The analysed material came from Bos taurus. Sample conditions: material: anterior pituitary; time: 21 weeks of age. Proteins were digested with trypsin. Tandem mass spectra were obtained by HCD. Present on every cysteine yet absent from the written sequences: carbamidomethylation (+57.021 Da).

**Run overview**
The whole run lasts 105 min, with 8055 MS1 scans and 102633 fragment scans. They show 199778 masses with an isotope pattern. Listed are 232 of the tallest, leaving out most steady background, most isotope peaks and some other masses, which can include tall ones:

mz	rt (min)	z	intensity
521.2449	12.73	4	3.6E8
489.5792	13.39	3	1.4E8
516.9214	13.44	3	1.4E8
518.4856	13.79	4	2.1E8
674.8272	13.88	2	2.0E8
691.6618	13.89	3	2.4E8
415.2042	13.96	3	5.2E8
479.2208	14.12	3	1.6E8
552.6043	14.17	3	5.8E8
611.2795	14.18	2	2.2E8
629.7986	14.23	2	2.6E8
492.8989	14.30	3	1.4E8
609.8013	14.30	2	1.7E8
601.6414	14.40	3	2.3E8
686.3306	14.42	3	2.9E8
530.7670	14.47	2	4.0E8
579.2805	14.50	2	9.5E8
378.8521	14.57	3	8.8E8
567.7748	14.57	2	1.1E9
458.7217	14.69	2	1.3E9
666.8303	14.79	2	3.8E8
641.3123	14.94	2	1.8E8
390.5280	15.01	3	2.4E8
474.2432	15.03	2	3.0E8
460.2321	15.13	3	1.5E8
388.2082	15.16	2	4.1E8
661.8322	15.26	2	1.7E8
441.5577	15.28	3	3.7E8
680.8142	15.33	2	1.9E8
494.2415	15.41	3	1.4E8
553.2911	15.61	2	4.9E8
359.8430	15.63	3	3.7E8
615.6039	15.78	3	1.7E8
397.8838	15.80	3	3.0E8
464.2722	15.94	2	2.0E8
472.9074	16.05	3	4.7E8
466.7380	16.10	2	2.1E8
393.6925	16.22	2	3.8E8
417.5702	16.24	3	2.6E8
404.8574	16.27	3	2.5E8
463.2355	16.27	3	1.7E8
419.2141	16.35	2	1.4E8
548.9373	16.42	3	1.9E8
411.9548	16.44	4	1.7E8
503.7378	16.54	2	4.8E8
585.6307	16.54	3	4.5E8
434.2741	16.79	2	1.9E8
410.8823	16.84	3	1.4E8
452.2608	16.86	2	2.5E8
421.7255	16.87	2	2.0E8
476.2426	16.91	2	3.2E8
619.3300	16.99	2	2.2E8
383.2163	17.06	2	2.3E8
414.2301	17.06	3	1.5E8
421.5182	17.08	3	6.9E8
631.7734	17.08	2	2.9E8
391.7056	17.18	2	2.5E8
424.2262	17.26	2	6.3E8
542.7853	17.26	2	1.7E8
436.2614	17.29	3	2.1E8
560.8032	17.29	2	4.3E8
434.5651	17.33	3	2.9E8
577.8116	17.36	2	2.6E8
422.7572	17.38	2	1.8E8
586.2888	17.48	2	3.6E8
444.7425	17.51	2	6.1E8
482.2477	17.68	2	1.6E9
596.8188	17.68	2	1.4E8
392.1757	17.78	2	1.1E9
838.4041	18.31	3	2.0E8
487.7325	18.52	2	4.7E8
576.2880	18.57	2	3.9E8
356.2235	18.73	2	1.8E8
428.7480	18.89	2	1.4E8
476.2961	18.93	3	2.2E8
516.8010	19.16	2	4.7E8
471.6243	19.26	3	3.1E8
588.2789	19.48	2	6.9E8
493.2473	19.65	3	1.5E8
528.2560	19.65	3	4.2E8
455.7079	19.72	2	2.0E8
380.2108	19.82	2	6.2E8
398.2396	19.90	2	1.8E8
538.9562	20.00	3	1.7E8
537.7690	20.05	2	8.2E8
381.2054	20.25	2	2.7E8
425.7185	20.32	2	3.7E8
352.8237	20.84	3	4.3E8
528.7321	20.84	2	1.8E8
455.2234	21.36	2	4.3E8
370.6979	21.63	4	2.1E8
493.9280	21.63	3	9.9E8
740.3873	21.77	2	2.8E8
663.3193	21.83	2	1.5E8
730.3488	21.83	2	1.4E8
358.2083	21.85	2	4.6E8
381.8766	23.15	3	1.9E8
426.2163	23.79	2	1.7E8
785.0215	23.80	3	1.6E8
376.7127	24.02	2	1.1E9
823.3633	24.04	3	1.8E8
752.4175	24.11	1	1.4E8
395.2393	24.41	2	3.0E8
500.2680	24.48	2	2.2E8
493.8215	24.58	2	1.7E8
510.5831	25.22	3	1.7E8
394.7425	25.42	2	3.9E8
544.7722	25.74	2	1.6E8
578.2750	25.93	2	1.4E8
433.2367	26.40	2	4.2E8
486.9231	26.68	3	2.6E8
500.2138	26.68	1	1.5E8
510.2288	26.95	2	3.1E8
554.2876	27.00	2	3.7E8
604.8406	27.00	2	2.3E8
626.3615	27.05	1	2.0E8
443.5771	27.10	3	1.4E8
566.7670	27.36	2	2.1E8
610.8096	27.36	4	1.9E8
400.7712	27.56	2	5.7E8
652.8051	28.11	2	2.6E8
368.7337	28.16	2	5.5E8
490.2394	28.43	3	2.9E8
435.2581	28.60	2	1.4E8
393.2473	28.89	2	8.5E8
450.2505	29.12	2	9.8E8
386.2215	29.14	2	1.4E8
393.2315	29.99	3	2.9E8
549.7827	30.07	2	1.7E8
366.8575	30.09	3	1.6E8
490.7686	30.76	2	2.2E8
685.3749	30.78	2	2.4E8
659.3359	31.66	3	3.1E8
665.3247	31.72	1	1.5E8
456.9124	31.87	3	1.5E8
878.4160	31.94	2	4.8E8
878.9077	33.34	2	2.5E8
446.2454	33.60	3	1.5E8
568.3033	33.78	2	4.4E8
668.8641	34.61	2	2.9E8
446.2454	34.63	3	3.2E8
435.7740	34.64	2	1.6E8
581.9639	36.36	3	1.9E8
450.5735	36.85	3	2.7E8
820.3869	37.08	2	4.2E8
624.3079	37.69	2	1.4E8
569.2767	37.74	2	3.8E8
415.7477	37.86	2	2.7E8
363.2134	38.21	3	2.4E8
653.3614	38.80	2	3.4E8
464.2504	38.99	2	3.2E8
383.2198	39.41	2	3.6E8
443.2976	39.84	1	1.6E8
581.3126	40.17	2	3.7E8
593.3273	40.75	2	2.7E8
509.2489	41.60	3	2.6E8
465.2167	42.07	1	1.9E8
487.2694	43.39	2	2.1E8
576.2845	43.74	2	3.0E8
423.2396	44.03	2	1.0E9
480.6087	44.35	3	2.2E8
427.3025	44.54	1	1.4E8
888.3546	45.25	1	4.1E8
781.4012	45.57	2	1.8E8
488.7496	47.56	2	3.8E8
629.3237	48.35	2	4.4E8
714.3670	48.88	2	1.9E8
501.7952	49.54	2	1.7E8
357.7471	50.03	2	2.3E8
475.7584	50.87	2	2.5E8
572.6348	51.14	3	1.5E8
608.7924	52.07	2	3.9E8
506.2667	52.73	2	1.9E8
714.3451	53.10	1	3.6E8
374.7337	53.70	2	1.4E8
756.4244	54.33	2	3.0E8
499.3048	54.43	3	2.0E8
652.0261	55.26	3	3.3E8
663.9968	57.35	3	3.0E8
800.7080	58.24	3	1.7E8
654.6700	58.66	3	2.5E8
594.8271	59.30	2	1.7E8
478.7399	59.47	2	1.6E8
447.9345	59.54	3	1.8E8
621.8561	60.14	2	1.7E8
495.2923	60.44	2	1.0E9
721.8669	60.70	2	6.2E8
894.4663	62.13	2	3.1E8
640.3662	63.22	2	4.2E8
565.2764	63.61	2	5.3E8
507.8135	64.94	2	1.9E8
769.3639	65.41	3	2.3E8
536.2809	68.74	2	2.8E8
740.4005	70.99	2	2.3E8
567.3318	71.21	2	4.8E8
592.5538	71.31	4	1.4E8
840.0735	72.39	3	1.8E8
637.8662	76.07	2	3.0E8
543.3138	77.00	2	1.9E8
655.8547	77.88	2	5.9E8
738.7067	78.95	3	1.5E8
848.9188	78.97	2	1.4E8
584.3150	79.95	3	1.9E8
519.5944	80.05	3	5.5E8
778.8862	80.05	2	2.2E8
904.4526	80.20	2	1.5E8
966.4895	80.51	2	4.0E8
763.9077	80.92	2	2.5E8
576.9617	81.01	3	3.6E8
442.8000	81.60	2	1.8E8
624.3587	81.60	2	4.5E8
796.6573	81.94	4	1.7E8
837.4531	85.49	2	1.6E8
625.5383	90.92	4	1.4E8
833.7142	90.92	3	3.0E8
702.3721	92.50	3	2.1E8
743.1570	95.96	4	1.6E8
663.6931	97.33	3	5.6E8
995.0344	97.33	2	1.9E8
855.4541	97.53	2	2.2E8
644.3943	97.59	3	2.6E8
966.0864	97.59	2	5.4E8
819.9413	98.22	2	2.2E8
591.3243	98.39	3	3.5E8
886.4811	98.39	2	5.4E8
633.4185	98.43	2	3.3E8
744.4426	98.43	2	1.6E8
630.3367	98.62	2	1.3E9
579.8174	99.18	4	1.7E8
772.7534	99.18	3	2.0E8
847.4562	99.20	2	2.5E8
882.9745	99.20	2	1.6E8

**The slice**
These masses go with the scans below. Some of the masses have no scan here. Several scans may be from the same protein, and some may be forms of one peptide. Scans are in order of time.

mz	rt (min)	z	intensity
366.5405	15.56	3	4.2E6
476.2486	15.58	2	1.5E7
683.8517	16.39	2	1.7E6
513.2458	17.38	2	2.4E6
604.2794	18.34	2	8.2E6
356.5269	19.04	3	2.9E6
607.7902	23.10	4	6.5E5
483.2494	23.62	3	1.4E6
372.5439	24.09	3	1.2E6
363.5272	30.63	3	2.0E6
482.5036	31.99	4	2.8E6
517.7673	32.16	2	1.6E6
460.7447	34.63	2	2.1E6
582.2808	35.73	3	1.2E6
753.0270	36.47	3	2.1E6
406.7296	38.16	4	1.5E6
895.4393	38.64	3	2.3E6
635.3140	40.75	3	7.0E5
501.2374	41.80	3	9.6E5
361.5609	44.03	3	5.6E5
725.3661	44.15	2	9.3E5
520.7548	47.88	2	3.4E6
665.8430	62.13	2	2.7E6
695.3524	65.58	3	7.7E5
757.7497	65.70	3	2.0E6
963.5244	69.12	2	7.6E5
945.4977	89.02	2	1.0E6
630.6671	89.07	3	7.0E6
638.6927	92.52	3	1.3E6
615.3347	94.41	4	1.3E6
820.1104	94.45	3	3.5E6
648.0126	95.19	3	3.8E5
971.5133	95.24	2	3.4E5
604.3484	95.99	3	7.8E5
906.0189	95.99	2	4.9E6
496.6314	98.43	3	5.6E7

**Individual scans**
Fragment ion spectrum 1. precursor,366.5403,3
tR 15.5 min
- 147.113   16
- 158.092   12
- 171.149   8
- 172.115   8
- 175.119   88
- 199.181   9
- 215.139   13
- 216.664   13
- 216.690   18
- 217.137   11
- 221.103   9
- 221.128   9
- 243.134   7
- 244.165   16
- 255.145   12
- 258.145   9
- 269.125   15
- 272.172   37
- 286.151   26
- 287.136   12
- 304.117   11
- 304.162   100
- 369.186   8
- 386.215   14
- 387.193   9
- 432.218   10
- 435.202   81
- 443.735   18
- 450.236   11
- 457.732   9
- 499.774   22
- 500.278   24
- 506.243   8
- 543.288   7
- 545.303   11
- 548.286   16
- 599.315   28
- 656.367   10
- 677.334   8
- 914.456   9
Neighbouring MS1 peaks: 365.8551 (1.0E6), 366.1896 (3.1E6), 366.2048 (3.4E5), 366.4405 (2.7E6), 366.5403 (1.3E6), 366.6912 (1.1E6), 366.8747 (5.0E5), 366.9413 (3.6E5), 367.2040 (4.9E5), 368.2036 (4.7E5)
Annotation: 175.119 y1 +R; 272.172 y2 +P; 386.215 y3 +N; 450.236 y7(2+); 499.774 y8(2+) +V; 599.315 b5; 158.092 y1-NH3; 255.145 y2-NH3; 369.186 y3-NH3; 171.149 a2; 500.278 y8(2+) 13C
Hits:
1. VVREDLNPR - 99%

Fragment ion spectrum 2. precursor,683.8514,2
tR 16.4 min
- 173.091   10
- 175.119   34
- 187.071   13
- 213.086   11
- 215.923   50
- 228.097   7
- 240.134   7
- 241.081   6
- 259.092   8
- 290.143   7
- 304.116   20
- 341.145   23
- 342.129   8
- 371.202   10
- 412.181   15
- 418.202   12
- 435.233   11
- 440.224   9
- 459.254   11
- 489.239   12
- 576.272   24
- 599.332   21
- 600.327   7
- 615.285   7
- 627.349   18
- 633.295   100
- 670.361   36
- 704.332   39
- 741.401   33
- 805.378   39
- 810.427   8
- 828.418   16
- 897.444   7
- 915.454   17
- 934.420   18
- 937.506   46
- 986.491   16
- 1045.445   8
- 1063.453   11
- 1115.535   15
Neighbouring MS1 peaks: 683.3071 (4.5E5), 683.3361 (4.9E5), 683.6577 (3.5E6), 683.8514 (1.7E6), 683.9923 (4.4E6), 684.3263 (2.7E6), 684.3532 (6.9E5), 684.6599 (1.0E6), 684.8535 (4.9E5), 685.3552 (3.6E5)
Annotation: 459.254 y5; 627.349 y7 +PA; 937.506 y11; 187.071 b2 +DA; 341.145 b4-H2O; 412.181 b5-H2O; 1115.535 b14-H2O
Hits:
1. DAATAPAAAPAPAGSK - 90%

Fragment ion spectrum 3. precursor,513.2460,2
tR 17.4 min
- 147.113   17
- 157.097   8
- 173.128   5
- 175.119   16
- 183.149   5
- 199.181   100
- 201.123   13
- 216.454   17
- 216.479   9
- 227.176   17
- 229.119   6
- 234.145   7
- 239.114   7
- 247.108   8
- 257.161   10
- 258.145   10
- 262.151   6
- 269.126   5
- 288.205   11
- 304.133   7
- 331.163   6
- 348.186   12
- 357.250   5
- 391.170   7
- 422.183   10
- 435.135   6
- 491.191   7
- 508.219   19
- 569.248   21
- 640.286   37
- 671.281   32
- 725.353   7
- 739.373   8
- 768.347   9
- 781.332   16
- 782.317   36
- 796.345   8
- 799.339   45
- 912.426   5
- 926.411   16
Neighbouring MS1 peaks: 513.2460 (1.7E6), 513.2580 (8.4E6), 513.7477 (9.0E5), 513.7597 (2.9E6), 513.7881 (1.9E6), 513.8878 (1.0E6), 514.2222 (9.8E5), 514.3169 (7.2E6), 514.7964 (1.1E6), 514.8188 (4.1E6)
Annotation: 175.119 y1 +R; 262.151 y2 +S; 422.183 y3 +C; 569.248 y4 +F; 640.286 y5 +A; 768.347 y6 +Q; 926.411 y8 +GT; 157.097 b2 +VG; 258.145 b3 +T
Hits:
1. VGTQAFCSR - 99%
Likely co-fragmented peptide: LIQYCNSK, 2+, precursor 513.26. Ions: 147.113 y1; 227.176 b2; 234.145 y2; 348.186 y3; 508.219 y4; 671.281 y5; 799.339 y6; 912.426 y7

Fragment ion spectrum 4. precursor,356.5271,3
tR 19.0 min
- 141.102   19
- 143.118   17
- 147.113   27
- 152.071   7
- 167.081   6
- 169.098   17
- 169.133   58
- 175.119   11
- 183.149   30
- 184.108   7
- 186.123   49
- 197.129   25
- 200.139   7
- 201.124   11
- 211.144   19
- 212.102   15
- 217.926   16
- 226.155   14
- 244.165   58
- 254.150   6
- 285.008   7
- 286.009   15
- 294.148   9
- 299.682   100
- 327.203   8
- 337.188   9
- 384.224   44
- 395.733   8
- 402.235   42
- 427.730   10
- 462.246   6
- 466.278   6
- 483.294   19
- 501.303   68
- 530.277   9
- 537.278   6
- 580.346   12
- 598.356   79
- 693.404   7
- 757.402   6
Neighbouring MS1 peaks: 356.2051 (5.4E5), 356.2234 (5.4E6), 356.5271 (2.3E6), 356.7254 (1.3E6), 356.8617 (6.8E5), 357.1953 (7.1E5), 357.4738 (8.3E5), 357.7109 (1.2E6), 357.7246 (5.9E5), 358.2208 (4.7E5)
Annotation: 147.113 y1 +K; 294.148 y2 +M(ox); 530.277 y4 +HV; 757.402 y6 +NL; 427.730 y7(2+) +P; 466.278 y4-CH4SO; 693.404 y6-CH4SO; 395.733 y7-CH4SO(2+); 186.123 a2
Hits:
1. NVPNLHVM(ox)K - 90%

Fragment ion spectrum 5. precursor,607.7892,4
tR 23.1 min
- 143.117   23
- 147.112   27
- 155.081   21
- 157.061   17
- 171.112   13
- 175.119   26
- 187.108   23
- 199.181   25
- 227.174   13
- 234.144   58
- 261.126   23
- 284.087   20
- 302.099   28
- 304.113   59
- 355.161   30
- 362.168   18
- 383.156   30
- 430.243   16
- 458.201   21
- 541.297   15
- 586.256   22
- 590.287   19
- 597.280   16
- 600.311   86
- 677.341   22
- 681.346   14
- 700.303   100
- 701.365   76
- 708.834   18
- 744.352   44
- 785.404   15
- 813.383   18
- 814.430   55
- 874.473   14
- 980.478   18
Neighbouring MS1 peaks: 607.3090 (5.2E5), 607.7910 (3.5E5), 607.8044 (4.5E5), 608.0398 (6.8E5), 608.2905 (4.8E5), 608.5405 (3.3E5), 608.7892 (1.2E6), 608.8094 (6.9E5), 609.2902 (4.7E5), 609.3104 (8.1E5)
Annotation: 175.119 y1 +R; 708.834 y11(2+); 744.352 y12(2+) +A; 458.201 b4; 586.256 b5 +Q; 700.303 b6 +N; 813.383 b7 +L
Hits:
1. DRDAQNLQAQEAEREFHNTR - 90%

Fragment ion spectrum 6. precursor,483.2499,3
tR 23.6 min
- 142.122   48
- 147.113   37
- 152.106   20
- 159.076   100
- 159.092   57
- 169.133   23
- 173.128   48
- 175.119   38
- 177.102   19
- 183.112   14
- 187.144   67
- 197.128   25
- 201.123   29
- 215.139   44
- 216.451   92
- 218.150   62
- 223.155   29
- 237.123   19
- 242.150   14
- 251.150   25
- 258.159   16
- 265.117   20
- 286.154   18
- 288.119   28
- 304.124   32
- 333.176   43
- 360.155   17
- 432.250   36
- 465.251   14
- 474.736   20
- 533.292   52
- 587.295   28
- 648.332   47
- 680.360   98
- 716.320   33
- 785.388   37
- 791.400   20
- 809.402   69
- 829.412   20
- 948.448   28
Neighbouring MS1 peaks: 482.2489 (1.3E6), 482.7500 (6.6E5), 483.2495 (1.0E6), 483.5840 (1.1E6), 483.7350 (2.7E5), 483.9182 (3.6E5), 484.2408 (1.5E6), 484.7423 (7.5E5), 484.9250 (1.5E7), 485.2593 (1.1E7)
Annotation: 147.113 y1 +K; 432.250 y3 +ER; 648.332 y5 +SE; 785.388 y6 +H; 948.448 y7 +Y; 474.736 y7(2+); 215.139 b2 +LT; 197.128 b2-H2O; 187.144 a2; 159.092 imm(W)
Hits:
1. LTVWYHSEERK - 99%
Likely co-fragmented peptide: SAEFTVDAK, 2+, precursor 484.24. Ions: 159.076 b2; 218.150 y2; 288.119 b3; 333.176 y3; 533.292 y5; 680.360 y6; 809.402 y7

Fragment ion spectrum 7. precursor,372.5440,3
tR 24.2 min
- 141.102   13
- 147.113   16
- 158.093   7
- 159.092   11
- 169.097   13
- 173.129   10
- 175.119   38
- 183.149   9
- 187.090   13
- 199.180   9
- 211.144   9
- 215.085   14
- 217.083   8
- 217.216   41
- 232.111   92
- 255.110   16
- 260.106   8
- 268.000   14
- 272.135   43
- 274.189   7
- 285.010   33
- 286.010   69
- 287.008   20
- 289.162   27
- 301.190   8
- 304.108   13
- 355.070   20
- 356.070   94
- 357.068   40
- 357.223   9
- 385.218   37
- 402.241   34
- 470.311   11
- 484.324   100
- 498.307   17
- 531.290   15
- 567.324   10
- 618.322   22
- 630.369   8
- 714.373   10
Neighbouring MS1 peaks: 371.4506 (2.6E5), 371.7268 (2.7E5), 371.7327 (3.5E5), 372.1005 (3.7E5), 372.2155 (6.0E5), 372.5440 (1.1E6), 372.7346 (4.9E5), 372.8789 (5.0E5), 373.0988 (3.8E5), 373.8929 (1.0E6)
Annotation: 175.119 y1 +R; 289.162 y2 +N; 402.241 y3 +I; 531.290 y4 +E; 618.322 y5 +S; 272.135 b2 +DR; 385.218 b3 +I; 498.307 b4 +I; 714.373 b6 +SE; 158.093 y1-NH3; 255.110 b2-NH3; 567.324 b5-H2O; 357.223 a3; 470.311 a4
Hits:
1. DRIISEINR - 99%

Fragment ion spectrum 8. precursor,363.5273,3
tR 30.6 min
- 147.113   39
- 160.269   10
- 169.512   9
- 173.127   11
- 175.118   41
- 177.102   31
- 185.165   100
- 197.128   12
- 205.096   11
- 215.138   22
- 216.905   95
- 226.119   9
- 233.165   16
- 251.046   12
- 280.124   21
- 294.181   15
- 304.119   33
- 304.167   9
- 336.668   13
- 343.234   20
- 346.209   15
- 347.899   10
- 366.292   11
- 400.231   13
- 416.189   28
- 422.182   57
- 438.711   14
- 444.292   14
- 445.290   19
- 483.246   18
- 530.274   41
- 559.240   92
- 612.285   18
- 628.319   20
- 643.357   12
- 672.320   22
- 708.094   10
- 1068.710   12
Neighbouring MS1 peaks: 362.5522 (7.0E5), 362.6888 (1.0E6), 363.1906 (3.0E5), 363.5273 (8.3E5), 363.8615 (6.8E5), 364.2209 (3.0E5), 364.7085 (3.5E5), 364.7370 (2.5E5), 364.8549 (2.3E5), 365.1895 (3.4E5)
Annotation: 175.118 y1 +R; 422.182 y3 +SC; 559.240 y4 +H; 280.124 y4(2+); 672.320 y5 +I; 336.668 y5(2+); 438.711 y7(2+) +GF; 185.165 a2; 304.167 internal-VGF
Hits:
1. LVGFIHSCR - 99%

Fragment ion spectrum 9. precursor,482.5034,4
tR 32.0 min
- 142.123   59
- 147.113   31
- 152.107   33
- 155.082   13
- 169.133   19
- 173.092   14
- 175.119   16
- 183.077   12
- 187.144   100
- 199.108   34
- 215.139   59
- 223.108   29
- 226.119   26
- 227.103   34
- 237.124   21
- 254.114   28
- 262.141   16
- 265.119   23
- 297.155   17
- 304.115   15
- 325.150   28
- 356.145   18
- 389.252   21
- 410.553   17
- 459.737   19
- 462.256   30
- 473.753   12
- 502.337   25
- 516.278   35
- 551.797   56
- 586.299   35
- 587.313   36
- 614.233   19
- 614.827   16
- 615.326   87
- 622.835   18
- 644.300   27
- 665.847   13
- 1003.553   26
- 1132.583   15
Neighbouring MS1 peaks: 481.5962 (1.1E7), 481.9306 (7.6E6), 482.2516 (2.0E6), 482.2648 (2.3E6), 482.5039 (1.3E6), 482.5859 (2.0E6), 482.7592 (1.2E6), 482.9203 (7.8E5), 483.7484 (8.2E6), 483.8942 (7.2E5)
Annotation: 147.113 y1 +K; 644.300 y6
Hits:
1. GTKPPSPYATLAVGDTSHK - 60%
2. something else - 40%

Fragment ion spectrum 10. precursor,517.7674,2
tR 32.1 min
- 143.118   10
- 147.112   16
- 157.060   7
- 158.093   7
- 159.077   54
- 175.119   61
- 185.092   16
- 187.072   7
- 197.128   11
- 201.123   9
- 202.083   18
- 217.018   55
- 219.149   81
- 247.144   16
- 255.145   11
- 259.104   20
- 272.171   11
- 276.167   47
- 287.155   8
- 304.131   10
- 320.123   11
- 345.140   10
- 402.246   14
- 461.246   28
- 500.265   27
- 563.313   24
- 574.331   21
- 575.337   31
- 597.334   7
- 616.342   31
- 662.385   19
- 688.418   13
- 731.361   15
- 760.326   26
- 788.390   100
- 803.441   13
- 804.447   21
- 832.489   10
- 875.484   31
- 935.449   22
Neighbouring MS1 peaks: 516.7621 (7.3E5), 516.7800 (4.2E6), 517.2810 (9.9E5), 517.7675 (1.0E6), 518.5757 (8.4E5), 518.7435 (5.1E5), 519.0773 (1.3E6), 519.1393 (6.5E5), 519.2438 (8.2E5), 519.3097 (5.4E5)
Annotation: 175.119 y1 +R; 402.246 y3 +QV; 616.342 y5 +VD; 731.361 y6 +D; 788.390 y7 +G; 935.449 y8 +F; 247.144 b2 +VF; 158.093 y1-NH3; 219.149 a2; 320.123 internal-FGD
Hits:
1. VFGDVDQVR - 99%

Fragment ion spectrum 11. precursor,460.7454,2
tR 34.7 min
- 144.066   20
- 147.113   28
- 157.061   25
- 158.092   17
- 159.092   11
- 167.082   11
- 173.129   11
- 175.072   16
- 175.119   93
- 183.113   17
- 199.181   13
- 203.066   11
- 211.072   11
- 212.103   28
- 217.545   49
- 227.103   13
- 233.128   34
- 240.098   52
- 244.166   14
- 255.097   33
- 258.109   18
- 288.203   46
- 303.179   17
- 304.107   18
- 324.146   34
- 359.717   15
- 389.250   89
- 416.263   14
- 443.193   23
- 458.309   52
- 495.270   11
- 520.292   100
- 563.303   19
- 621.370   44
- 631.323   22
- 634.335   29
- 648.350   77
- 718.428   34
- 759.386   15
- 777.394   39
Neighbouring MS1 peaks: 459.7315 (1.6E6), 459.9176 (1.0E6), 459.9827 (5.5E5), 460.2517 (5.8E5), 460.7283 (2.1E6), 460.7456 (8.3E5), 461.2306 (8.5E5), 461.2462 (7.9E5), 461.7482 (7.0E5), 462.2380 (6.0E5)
Annotation: 175.119 y1 +R; 458.309 y4 +ALV; 621.370 y5 +Y; 718.428 y6 +P; 359.717 y6(2+); 203.066 b2 +SD; 158.092 y1-NH3; 175.072 a2
Hits:
1. SDPYALVR - 70%
2. something else - 30%

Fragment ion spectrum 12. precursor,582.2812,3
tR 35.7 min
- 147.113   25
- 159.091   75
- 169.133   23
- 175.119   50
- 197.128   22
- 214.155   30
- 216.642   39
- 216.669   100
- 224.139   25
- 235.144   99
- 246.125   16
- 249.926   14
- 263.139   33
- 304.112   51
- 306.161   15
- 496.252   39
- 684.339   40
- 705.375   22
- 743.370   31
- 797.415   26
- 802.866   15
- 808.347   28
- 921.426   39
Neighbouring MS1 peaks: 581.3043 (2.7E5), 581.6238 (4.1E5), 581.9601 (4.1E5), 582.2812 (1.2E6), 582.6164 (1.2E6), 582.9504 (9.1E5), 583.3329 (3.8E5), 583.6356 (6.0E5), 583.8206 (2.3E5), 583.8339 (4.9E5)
Annotation: 147.113 y1 +K; 496.252 y4 +PHD; 797.415 y7 +ITS; 263.139 b2 +VY; 235.144 a2; 159.091 imm(W)
Hits:
1. VYWENGAQITSPHDK - 90%

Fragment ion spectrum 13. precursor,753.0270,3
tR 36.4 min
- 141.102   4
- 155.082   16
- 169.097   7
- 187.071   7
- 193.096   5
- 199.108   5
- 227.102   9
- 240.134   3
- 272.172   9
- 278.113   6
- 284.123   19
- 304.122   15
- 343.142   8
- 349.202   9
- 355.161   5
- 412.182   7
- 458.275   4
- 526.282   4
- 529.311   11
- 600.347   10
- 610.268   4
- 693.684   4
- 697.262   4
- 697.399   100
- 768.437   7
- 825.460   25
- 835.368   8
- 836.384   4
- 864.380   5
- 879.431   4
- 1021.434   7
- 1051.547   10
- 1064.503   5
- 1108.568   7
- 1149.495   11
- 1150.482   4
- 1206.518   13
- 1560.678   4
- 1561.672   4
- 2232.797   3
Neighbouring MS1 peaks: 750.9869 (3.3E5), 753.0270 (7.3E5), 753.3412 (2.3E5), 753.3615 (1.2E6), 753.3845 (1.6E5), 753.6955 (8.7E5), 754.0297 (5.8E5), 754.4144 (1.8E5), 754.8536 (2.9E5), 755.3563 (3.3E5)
Annotation: 272.172 y2 +PR; 458.275 y4 +SV; 529.311 y5 +A; 600.347 y6 +A; 697.399 y7 +P; 349.202 y7(2+); 768.437 y8 +A; 825.460 y9 +G; 1051.547 y11 +PE; 526.282 y11(2+); 1108.568 y12 +G; 155.082 b2 +GP; 610.268 b7; 835.368 b9 +PQ; 1021.434 b11 +GE; 1149.495 b12 +Q; 1206.518 b13 +G; 1560.678 b17; 141.102 internal-AP-CO; 169.097 internal-AP; 187.071 internal-GE; 199.108 internal-PE-CO; 227.102 internal-PE; 240.134 internal-APA; 284.123 internal-GPE; 355.161 internal-PEGA; 412.182 internal-PQGE; 1561.672 b17 13C
Hits:
1. GPM(ox)GPPGPQGEQGPEGAPAASVPR - 70%
2. GPMGPP(ox)GPQGEQGPEGAPAASVPR - 25%

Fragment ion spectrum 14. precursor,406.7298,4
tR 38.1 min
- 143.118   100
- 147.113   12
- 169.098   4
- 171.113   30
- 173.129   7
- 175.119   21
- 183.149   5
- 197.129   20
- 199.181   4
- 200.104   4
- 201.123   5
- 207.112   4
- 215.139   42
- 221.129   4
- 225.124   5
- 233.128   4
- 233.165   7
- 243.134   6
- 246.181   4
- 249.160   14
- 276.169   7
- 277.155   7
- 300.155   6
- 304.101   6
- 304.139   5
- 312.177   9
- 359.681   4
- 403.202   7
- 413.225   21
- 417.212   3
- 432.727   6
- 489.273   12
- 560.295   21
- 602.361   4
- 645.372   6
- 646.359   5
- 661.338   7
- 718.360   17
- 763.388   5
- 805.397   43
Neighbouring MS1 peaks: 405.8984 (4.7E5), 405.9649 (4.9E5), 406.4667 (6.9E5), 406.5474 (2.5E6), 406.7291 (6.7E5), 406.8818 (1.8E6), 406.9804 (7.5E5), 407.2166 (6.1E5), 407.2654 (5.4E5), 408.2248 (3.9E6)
Annotation: 147.113 y1 +K; 207.112 y3(2+) +HE; 432.727 y7(2+); 489.273 y8(2+) +L; 277.155 b2 +YL; 249.160 a2
Hits:
1. YLLSAVLTGHRHEK - 90%
Likely co-fragmented peptide: GLEISGTFTHR, 3+, precursor 406.55. Ions: 171.113 b2; 175.119 y1; 300.155 b3; 312.177 y2; 413.225 y3; 560.295 y4; 805.397 y7

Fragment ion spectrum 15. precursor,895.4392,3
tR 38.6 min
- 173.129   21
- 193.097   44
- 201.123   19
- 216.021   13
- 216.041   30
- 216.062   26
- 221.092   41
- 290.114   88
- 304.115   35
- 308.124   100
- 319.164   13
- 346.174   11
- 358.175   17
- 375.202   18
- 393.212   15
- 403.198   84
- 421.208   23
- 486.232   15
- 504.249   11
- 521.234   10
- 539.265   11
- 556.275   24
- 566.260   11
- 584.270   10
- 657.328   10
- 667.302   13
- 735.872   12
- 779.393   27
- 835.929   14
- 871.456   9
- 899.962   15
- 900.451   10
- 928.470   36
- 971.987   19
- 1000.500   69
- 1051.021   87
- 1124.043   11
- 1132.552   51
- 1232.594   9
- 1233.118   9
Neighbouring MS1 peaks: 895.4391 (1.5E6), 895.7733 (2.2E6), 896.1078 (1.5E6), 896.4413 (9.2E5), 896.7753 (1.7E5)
Annotation: 735.872 y15(2+); 779.393 y16(2+) +S; 835.929 y17(2+) +L; 871.456 y18(2+) +A; 899.962 y19(2+) +G; 928.470 y20(2+) +G; 971.987 y21(2+) +S; 1000.500 y22(2+) +G; 1051.021 y23(2+) +T; 1132.552 y24(2+) +Y; 221.092 b2 +GY; 308.124 b3 +S; 421.208 b4 +L; 584.270 b5 +Y; 1124.043 y24-NH3(2+); 290.114 b3-H2O; 403.198 b4-H2O; 566.260 b5-H2O; 667.302 b6-H2O; 193.097 a2; 393.212 a4; 556.275 a5; 173.129 internal-SL-CO; 201.123 internal-SL; 358.175 internal-GTQA
Hits:
1. GYSLYTGSGGALSSGGTQAQSAPRPASR - 90%

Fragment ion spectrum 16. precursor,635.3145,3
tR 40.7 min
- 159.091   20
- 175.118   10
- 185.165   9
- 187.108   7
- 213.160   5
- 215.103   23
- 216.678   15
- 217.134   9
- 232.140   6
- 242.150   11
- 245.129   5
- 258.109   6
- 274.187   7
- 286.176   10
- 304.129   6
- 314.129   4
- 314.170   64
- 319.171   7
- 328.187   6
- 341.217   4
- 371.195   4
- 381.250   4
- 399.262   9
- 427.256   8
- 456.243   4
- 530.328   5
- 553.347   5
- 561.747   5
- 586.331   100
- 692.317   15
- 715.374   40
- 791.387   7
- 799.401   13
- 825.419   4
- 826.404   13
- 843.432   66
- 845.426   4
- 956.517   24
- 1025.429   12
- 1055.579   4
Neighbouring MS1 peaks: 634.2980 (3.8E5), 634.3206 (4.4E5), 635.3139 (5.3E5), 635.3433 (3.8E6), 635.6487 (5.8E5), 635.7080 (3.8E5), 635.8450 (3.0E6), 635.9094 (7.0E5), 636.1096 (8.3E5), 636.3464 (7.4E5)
Annotation: 175.118 y1 +R; 274.187 y2 +V; 692.317 y6; 791.387 y7 +V; 799.401 b8; 159.091 imm(W)
Hits:
1. RGALQDSAWQVSSEDVR - 90%
Likely co-fragmented peptide: VDVIQEPGLSGR, 2+, precursor 635.34. Ions: 215.103 b2; 232.140 y2; 314.170 b3; 319.171 y3; 427.256 b4; 586.331 y6; 715.374 y7; 843.432 y8; 956.517 y9; 1055.579 y10

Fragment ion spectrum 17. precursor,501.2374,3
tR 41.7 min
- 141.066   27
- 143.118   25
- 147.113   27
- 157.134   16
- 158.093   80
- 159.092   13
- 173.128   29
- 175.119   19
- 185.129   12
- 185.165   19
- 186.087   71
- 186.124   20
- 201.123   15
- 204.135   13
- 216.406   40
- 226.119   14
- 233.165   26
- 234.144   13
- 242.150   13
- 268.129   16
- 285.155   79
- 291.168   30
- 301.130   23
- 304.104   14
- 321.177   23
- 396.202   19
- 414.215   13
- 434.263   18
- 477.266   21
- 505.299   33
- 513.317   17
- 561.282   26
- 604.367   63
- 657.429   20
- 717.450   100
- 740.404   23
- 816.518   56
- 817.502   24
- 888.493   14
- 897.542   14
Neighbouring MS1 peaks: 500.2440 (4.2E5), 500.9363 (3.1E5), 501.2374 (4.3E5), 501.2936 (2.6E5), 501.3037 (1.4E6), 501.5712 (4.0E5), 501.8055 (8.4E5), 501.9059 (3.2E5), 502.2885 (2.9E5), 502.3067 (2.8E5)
Annotation: 147.113 y1 +K; 204.135 y2 +G; 291.168 y3 +S; 477.266 y5 +SV; 301.130 b2 +HY; 414.215 b3 +L; 561.282 b4 +F; 186.124 y2-H2O; 396.202 b3-H2O
Hits:
1. HYLFYDGESVSGK - 99%

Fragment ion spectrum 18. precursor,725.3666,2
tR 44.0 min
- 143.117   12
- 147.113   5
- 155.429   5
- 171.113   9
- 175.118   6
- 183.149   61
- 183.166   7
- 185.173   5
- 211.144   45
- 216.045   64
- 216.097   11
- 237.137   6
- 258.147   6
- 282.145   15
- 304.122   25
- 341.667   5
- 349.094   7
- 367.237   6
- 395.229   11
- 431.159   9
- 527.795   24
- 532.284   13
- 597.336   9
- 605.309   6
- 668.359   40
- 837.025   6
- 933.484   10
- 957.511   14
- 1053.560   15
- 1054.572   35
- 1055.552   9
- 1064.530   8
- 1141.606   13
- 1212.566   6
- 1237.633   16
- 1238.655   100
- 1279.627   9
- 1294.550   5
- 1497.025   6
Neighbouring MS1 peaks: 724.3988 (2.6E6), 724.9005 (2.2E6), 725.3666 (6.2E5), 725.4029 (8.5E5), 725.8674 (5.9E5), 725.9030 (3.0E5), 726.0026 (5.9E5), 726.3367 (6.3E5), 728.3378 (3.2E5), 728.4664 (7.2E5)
Annotation: 147.113 y1 +K; 605.309 y5; 933.484 y8 +NTL; 1064.530 y9 +M; 1279.627 y11 +SQ; 171.113 b2 +VA; 258.147 b3 +S; 143.117 a2
Hits:
1. VASQMNTLEESIK - 90%

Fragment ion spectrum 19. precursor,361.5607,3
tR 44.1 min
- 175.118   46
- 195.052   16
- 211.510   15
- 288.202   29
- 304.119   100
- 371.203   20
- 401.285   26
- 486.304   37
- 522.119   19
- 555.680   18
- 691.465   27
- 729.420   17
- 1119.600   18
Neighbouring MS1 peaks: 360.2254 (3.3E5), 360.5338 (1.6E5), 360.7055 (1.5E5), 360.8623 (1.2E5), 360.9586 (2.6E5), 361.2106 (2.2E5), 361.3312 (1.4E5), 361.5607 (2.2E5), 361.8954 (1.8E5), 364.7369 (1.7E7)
Annotation: 175.118 y1 +R; 288.202 y2 +L; 486.304 y4 +PT; 371.203 b3 +VRD
Hits:
1. VRDIIPTLR - 99%

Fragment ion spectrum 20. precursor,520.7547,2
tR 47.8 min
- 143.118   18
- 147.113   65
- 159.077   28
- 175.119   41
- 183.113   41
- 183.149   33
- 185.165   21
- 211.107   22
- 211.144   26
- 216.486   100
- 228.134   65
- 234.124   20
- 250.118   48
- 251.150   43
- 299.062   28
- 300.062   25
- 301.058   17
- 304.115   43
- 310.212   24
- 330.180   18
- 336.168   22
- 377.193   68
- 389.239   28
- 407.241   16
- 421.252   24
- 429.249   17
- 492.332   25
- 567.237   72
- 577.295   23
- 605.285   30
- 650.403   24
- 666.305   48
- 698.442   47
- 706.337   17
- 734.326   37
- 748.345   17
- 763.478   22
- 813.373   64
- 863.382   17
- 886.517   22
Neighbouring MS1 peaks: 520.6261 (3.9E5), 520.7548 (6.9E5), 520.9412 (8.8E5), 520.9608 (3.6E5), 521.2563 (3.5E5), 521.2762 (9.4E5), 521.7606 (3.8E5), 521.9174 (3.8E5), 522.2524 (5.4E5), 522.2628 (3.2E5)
Annotation: 175.119 y1 +R; 567.237 y4 +TCM; 666.305 y5 +V; 813.373 y6 +F; 228.134 b2 +LN; 211.107 b2-NH3
Hits:
1. LNFVTCMR - 99%

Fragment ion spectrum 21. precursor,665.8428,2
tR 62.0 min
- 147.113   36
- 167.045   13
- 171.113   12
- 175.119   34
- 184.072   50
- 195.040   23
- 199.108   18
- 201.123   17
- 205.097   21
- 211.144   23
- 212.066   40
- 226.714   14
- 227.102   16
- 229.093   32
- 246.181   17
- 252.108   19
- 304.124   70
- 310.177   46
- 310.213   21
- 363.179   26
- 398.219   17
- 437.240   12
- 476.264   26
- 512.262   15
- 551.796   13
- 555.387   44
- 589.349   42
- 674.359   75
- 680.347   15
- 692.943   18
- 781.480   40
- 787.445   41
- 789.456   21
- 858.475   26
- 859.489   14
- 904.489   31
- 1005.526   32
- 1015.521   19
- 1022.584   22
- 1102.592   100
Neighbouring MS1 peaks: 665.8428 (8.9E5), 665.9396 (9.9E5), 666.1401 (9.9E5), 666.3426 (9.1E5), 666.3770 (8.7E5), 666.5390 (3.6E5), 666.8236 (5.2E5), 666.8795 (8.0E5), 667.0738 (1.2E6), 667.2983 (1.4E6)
Annotation: 175.119 y1 +R; 363.179 y3 +MG; 476.264 y4 +L; 589.349 y5 +L; 789.456 y7 +SI; 904.489 y8 +D; 1005.526 y9 +T; 1102.592 y10 +P; 551.796 y10(2+); 229.093 b2 +NN; 212.066 b2-NH3
Hits:
1. NNPTDSILLMGR - 99%

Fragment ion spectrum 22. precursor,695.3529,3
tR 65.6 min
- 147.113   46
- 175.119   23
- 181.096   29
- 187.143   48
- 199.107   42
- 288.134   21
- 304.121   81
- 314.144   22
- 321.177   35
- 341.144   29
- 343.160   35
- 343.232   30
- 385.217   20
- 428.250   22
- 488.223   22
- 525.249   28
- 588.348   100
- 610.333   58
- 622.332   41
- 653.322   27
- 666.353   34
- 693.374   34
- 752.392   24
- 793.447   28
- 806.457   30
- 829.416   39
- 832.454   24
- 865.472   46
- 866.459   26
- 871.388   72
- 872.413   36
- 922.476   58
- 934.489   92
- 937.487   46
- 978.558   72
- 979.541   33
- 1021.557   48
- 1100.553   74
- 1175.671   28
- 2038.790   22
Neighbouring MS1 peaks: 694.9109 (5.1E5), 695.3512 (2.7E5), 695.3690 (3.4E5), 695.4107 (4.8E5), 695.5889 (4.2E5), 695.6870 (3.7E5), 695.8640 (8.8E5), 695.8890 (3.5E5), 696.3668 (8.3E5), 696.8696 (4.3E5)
Annotation: 147.113 y1 +K; 321.177 y3 +SS; 622.332 y6 +TTV; 693.374 y7 +A; 806.457 y8 +L; 937.487 y9 +M; 1100.553 y10 +Y; 871.388 b8
Hits:
1. SRNADVNNIYMLATTVSSK - 90%

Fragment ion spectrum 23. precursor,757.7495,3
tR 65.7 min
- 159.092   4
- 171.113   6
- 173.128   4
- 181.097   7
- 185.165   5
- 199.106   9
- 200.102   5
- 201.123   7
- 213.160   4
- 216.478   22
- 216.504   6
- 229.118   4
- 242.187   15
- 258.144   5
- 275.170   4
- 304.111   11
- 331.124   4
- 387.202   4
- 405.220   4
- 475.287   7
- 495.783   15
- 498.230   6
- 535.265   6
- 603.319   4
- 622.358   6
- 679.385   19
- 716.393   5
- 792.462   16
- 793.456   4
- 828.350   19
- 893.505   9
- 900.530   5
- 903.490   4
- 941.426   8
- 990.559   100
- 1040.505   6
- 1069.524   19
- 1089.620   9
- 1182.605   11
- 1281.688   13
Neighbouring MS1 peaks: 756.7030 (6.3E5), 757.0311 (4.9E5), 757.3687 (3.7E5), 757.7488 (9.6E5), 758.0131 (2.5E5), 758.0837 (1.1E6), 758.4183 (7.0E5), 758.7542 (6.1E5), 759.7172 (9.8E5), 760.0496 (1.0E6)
Annotation: 275.170 y2 +QK; 475.287 y4 +SI; 622.358 y5 +F; 679.385 y6 +G; 792.462 y7 +I; 893.505 y8 +T; 990.559 y9 +P; 495.783 y9(2+); 1089.620 y10 +V; 242.187 b2 +LK; 1069.524 b10; 535.265 b10(2+); 1182.605 b11 +I; 1281.688 b12 +V; 258.144 y2-NH3; 171.113 internal-IG; 173.128 internal-SI-CO; 181.097 internal-PT-H2O; 185.165 internal-IV-CO; 199.106 internal-PT; 200.102 internal-AQ; 201.123 internal-SI; 213.160 internal-IV; 229.118 internal-DI; 331.124 internal-SQD; 498.230 internal-PSNAQ
Hits:
1. LKPSNAQSQDIVPTIGFSIQK - 99%

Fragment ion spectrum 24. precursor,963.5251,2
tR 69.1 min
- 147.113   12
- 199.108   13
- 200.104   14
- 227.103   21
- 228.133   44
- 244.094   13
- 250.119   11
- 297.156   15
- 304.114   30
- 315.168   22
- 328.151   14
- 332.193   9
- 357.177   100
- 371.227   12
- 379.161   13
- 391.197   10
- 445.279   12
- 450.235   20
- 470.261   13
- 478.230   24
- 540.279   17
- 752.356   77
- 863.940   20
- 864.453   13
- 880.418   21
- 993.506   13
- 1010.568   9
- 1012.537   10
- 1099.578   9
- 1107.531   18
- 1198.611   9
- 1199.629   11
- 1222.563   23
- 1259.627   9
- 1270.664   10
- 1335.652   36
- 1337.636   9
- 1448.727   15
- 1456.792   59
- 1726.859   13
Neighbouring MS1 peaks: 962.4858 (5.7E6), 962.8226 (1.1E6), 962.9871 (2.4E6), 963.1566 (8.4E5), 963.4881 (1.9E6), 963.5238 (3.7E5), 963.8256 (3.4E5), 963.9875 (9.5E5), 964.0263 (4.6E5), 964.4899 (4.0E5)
Annotation: 147.113 y1 +K; 445.279 y4 +VQA; 1456.792 y13; 228.133 b2 +IN; 357.177 b3 +E; 470.261 b4 +L; 328.151 internal-PTE
Hits:
1. INELPTEETEIVIVQAK - 90%

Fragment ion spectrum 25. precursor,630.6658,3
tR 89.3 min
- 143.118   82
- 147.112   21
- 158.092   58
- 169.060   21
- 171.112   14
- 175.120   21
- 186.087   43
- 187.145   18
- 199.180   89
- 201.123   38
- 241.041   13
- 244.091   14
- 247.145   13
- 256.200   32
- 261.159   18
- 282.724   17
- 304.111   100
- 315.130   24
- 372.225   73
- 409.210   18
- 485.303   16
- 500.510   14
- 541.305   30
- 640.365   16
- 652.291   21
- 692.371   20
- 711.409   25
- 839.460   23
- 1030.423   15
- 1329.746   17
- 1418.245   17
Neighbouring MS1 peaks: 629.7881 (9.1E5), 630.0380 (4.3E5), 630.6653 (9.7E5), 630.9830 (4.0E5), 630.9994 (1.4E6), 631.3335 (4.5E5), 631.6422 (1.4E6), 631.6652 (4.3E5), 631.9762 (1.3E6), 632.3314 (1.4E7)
Annotation: 147.112 y1 +K; 541.305 y5; 640.365 y6 +V; 711.409 y7 +A; 839.460 y8 +Q; 186.087 b2 +NA; 315.130 b3 +E; 169.060 b2-NH3; 158.092 a2
Hits:
1. NAEFVVDLYQAVGLSHK - 90%

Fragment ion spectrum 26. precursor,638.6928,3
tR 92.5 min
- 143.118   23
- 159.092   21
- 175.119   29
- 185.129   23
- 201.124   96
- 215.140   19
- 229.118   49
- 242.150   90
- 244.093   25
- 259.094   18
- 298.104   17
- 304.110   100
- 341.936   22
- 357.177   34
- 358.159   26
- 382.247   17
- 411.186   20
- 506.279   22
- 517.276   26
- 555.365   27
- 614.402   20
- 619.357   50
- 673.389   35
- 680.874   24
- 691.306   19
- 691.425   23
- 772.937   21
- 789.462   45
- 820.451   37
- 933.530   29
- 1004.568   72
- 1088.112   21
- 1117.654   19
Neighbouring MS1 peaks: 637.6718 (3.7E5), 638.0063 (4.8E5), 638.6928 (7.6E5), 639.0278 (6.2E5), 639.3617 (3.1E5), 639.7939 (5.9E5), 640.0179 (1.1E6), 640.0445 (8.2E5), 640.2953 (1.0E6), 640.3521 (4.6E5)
Annotation: 517.276 y4; 673.389 y5 +R; 820.451 y6 +F; 933.530 y7 +L; 1004.568 y8 +A; 1117.654 y9 +I; 680.874 y11(2+) +DQ; 772.937 y13(2+) +AI; 242.150 b3 +GAL; 357.177 internal-IDQ
Hits:
1. GALQAIDQIALFRPLCK - 99%

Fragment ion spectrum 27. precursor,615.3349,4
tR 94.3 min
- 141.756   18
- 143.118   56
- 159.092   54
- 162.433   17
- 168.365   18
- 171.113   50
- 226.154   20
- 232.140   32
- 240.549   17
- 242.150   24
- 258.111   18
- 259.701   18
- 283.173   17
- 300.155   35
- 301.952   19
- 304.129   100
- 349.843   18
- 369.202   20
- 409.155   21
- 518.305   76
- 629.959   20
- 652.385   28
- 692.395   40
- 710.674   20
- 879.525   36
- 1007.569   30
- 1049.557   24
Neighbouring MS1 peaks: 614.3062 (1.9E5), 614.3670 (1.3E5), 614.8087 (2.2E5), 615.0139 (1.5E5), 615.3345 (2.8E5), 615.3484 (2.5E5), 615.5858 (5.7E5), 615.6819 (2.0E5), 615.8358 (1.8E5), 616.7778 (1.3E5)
Annotation: 232.140 y2 +GR; 369.202 y3 +H; 652.385 y6 +GLL; 879.525 y9 +GAV; 1007.569 y10 +Q; 171.113 b2 +LG; 242.150 b3 +A; 143.118 a2
Hits:
1. LGAAGEAQQAALEQLQGAVGLLHGR - 90%

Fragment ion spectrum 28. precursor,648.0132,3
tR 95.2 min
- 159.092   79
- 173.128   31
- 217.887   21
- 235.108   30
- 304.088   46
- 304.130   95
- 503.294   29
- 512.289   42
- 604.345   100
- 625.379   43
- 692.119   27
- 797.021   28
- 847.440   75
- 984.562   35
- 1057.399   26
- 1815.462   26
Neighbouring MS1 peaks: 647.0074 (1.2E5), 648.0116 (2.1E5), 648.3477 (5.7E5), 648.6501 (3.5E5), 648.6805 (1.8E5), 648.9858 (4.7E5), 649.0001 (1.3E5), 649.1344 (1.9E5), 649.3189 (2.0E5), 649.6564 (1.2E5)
Annotation: 503.294 y4; 604.345 y5 +T; 847.440 y7 +GW; 512.289 b5; 625.379 b6 +L; 159.092 imm(W)
Hits:
1. IPVMALIGNDAGWTQISR - 90%

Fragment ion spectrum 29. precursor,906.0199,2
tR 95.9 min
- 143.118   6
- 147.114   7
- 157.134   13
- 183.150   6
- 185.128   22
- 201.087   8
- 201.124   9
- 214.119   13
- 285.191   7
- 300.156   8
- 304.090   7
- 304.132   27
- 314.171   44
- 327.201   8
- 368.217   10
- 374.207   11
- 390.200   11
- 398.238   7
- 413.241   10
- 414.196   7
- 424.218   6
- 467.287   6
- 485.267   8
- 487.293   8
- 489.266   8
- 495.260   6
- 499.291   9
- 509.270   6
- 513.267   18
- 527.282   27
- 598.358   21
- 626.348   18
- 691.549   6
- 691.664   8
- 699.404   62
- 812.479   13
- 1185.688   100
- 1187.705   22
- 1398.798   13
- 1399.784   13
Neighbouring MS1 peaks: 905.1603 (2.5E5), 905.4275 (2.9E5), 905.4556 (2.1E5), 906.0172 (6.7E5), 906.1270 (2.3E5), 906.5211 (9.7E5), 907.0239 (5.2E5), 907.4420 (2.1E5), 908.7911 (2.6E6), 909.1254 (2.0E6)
Annotation: 147.114 y1 +K; 390.200 y3 +NE; 489.266 y4 +V; 699.404 y6 +PL; 812.479 y7 +L; 1185.688 y10 +PYL; 1398.798 y13 +GGV; 185.128 b2 +IA; 314.171 b3 +E; 413.241 b4 +V; 527.282 b6 +GG; 626.348 b7 +V; 509.270 b6-H2O; 157.134 a2; 499.291 a6; 598.358 a7; 201.087 internal-AE; 214.119 internal-VN; 300.156 internal-AEV; 327.201 internal-LVN; 374.207 internal-PYL; 487.293 internal-PYLL
Hits:
1. IAEVGGVPYLLPLVNEK - 99%

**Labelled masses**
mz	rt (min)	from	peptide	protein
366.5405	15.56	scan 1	VVREDLNPR	ESYT1
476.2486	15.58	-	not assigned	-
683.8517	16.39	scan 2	DAATAPAAAPAPAGSK	OLFML2A
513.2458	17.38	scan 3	VGTQAFCSR	ESYT1
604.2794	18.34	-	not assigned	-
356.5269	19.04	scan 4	NVPNLHVM(ox)K	RPS10
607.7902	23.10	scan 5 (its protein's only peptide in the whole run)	DRDAQNLQAQEAEREFHNTR	SNIP1 (rests on one peptide)
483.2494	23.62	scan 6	LTVWYHSEERK	ESYT1
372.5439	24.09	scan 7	DRIISEINR	EMILIN1
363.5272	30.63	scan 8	LVGFIHSCR	ESYT1
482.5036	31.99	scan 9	GTKPPSPYATLAVGDTSHK (uncertain)	ESYT1, if the peptide is right
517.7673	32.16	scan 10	VFGDVDQVR	OLFML2A
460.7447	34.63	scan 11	SDPYALVR (uncertain)	ESYT1, if the peptide is right
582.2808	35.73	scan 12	VYWENGAQITSPHDK	PGM2L1
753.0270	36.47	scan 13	GPM(ox)GPPGPQGEQGPEGAPAASVPR (site uncertain)	EMILIN1
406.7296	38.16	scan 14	YLLSAVLTGHRHEK	EMILIN1
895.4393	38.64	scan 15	GYSLYTGSGGALSSGGTQAQSAPRPASR	EMILIN1
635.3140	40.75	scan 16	RGALQDSAWQVSSEDVR	LAS1L
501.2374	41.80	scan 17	HYLFYDGESVSGK	VPS26A
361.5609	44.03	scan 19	VRDIIPTLR	ILVBL
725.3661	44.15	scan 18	VASQMNTLEESIK	OLFML2A
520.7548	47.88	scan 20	LNFVTCMR	Ester hydrolase C11orf54 homolog (Q2HJH3)
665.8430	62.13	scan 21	NNPTDSILLMGR	SERPINI2
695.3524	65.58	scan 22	SRNADVNNIYMLATTVSSK	PGM2L1
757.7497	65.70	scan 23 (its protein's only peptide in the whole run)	LKPSNAQSQDIVPTIGFSIQK	ARL6 (rests on one peptide)
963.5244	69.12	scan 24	INELPTEETEIVIVQAK	BRD4
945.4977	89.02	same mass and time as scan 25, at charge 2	NAEFVVDLYQAVGLSHK	SERPINI2
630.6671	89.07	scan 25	NAEFVVDLYQAVGLSHK	SERPINI2
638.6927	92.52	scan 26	GALQAIDQIALFRPLCK	ILVBL
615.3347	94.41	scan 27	LGAAGEAQQAALEQLQGAVGLLHGR	EMILIN1
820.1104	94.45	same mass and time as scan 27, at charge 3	LGAAGEAQQAALEQLQGAVGLLHGR	EMILIN1
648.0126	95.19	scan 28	IPVMALIGNDAGWTQISR	ILVBL
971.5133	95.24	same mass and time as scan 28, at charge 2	IPVMALIGNDAGWTQISR	ILVBL
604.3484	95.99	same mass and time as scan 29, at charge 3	IAEVGGVPYLLPLVNEK	Ester hydrolase C11orf54 homolog (Q2HJH3)
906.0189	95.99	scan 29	IAEVGGVPYLLPLVNEK	Ester hydrolase C11orf54 homolog (Q2HJH3)
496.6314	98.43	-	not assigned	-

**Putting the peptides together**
- Scans 1, 3, 6 and 8: 4 peptides of Extended synaptotagmin-1 (ESYT1, A0JN43). These scans cover residues 368-376, 694-702 and 979-998 of its 1106 residues. Scans 9 and 11 may belong here too.
- Scans 2, 10 and 18: 3 peptides of Olfactomedin like 2A (OLFML2A, A0A3Q1M5N9). These scans cover residues 43-51, 157-169 and 218-233 of its 655 residues.
- Scans 7, 13, 14, 15 and 27: 5 peptides of EMILIN-1 (EMILIN1, E1BLS8). These scans cover residues 28-55, 531-555, 693-701, 857-880 and 925-938 of its 1026 residues.
- Scans 12 and 22: 2 peptides of PGM2L1 protein (PGM2L1, A5PKH8). These scans cover residues 186-200 and 374-392 of its 622 residues.
- Scans 19, 26 and 28: 3 peptides of 2-hydroxyacyl-CoA lyase 2 (ILVBL, A6QQT9). These scans cover residues 158-174, 182-190 and 539-556 of its 632 residues.
- Scans 20 and 29: 2 peptides of Ester hydrolase C11orf54 homolog (Q2HJH3). These scans cover residues 59-75 and 182-189 of its 315 residues.
- Scans 21 and 25: 2 peptides of Serpin family I member 2 (SERPINI2, A0AAF6DLT3). These scans cover residues 26-42 and 378-389 of its 406 residues.